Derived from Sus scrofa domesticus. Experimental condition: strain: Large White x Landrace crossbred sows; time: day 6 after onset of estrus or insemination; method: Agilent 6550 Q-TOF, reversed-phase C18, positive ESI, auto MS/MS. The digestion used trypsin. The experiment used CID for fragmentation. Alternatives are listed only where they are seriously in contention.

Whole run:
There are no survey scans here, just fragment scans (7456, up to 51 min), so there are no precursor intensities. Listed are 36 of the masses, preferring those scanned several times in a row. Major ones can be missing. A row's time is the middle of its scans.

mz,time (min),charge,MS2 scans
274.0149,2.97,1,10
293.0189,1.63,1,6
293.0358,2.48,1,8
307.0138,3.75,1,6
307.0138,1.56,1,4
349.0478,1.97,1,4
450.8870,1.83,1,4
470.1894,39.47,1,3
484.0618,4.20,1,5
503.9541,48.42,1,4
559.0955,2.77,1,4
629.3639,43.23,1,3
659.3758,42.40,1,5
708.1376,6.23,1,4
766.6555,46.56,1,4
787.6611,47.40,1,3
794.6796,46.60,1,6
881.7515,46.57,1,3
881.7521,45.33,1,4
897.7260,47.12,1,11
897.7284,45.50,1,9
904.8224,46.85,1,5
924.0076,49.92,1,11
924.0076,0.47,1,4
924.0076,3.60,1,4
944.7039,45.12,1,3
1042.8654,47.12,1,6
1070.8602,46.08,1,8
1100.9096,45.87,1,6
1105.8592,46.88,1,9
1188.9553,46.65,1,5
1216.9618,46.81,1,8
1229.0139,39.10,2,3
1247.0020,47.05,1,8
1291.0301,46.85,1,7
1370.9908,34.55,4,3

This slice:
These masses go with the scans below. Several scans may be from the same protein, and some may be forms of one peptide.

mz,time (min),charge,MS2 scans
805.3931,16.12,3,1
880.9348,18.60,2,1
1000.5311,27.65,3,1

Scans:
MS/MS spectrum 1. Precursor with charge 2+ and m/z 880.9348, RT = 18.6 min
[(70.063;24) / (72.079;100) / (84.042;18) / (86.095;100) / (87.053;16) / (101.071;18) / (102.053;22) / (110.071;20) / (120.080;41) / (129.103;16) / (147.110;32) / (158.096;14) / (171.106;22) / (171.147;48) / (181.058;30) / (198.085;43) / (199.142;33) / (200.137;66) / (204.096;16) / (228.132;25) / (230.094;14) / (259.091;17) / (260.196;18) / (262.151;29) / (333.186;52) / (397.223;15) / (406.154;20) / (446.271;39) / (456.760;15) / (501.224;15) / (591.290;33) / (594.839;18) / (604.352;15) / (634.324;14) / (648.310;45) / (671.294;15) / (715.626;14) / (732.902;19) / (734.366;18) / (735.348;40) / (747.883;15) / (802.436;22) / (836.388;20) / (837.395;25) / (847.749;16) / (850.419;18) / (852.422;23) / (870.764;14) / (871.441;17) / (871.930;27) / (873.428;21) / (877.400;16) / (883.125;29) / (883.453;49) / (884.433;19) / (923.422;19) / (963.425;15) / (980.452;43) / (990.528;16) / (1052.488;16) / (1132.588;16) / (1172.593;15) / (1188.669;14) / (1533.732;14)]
Matches:
* GLGTD(cam)EDTLNEILASR 0.25
* GLGTDE(cam)DTLNEILASR 0.05
Protein: Annexin A1 (ANXA1, P19619), if the peptide is right
Peak identities for the leading candidate:
86.095  Imm-L/I
200.137  a3
333.186  y3
446.271  y4
262.151  y2
871.930  p-18^2
228.132  b3
852.422  y15^2
802.436  y7
501.224  b5
1533.732  y13

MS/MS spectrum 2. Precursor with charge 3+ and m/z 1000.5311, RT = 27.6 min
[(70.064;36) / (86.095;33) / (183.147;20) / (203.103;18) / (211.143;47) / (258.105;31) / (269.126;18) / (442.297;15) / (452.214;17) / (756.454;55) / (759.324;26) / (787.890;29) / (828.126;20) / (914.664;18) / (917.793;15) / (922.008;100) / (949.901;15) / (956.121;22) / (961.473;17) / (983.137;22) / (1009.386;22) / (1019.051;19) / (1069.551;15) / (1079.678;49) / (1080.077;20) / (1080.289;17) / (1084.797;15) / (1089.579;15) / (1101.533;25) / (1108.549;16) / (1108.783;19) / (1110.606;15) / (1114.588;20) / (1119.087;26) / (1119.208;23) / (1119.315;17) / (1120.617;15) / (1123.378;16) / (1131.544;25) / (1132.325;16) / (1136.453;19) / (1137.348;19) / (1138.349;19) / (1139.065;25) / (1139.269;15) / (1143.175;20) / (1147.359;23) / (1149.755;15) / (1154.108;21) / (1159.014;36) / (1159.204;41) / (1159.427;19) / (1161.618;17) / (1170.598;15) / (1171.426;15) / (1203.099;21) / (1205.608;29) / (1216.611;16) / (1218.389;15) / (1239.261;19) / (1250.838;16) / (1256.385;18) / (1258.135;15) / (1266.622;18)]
Matches:
* EQYDQILAFVQGTVAEGAPIIPISAQLK 0.60
Protein: Eukaryotic translation initiation factor 2 subunit 3 (EIF2S3, P20461), if the peptide is right
Peak identities:
756.454  y7
1079.678  y10
70.064  Imm-P
86.095  Imm-L/I
258.105  b2
759.324  b6-18
961.473  b8
1108.549  b9

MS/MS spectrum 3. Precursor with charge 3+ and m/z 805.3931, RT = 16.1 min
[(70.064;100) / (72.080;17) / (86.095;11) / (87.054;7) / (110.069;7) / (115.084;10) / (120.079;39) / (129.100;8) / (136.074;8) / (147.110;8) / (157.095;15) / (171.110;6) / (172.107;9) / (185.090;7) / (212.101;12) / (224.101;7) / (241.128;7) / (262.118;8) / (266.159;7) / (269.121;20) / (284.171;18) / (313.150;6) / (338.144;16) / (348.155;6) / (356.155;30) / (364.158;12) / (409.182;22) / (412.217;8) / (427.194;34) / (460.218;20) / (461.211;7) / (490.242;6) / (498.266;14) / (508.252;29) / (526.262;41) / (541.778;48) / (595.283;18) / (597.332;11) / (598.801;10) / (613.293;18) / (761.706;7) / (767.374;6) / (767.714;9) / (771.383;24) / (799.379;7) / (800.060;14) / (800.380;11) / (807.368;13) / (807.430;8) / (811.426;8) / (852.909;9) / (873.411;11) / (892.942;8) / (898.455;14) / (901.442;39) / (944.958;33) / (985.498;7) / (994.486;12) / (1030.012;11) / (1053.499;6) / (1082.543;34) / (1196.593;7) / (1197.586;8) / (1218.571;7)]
Matches:
* GGPGSAVSPYPTFNPSSDVEALHK 0.99
Protein: a variant or close relative of Annexin A1 (ANXA1, P19619)
Peak identities:
70.064  Imm-P
541.778  y10^2
526.262  b7
120.079  Imm-F
901.442  y16^2
1082.543  y10
427.194  b6
944.958  y17^2
356.155  b5
508.252  b7-18
771.383  y14^2
409.182  b6-18
460.218  internal PTFN
269.121  b4
613.293  b8
284.171  y2
595.283  b8-18
72.080  Imm-V
338.144  b5-18
157.095  internal SP-28
898.455  y8
498.266  a7
994.486  y18^2
212.101  b3
86.095  Imm-L/I
1030.012  y19^2
597.332  y5
873.411  b10
598.801  y11^2
767.714  y22^3 13C
852.909  y15^2
136.074  Imm-Y
811.426  y7
892.942  y16-17^2
412.217  internal PGSAV
262.118  internal FN
1197.586  y11 13C
87.054  a2
1196.593  y11
799.379  p-18^3
110.069  Imm-H
266.159  y2-18
985.498  y9
185.090  internal SP
1218.571  b13
241.128  a4
348.155  internal SPY
1053.499  b12-18
767.374  y22^3
313.150  internal PGSA

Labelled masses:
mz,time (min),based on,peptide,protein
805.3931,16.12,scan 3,GGPGSAVSPYPTFNPSSDVEALHK,a variant or close relative of ANXA1
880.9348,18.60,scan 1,GLGTD(cam)EDTLNEILASR (only a guess),"ANXA1, if the peptide is right"
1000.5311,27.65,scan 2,EQYDQILAFVQGTVAEGAPIIPISAQLK (uncertain),"EIF2S3, if the peptide is right"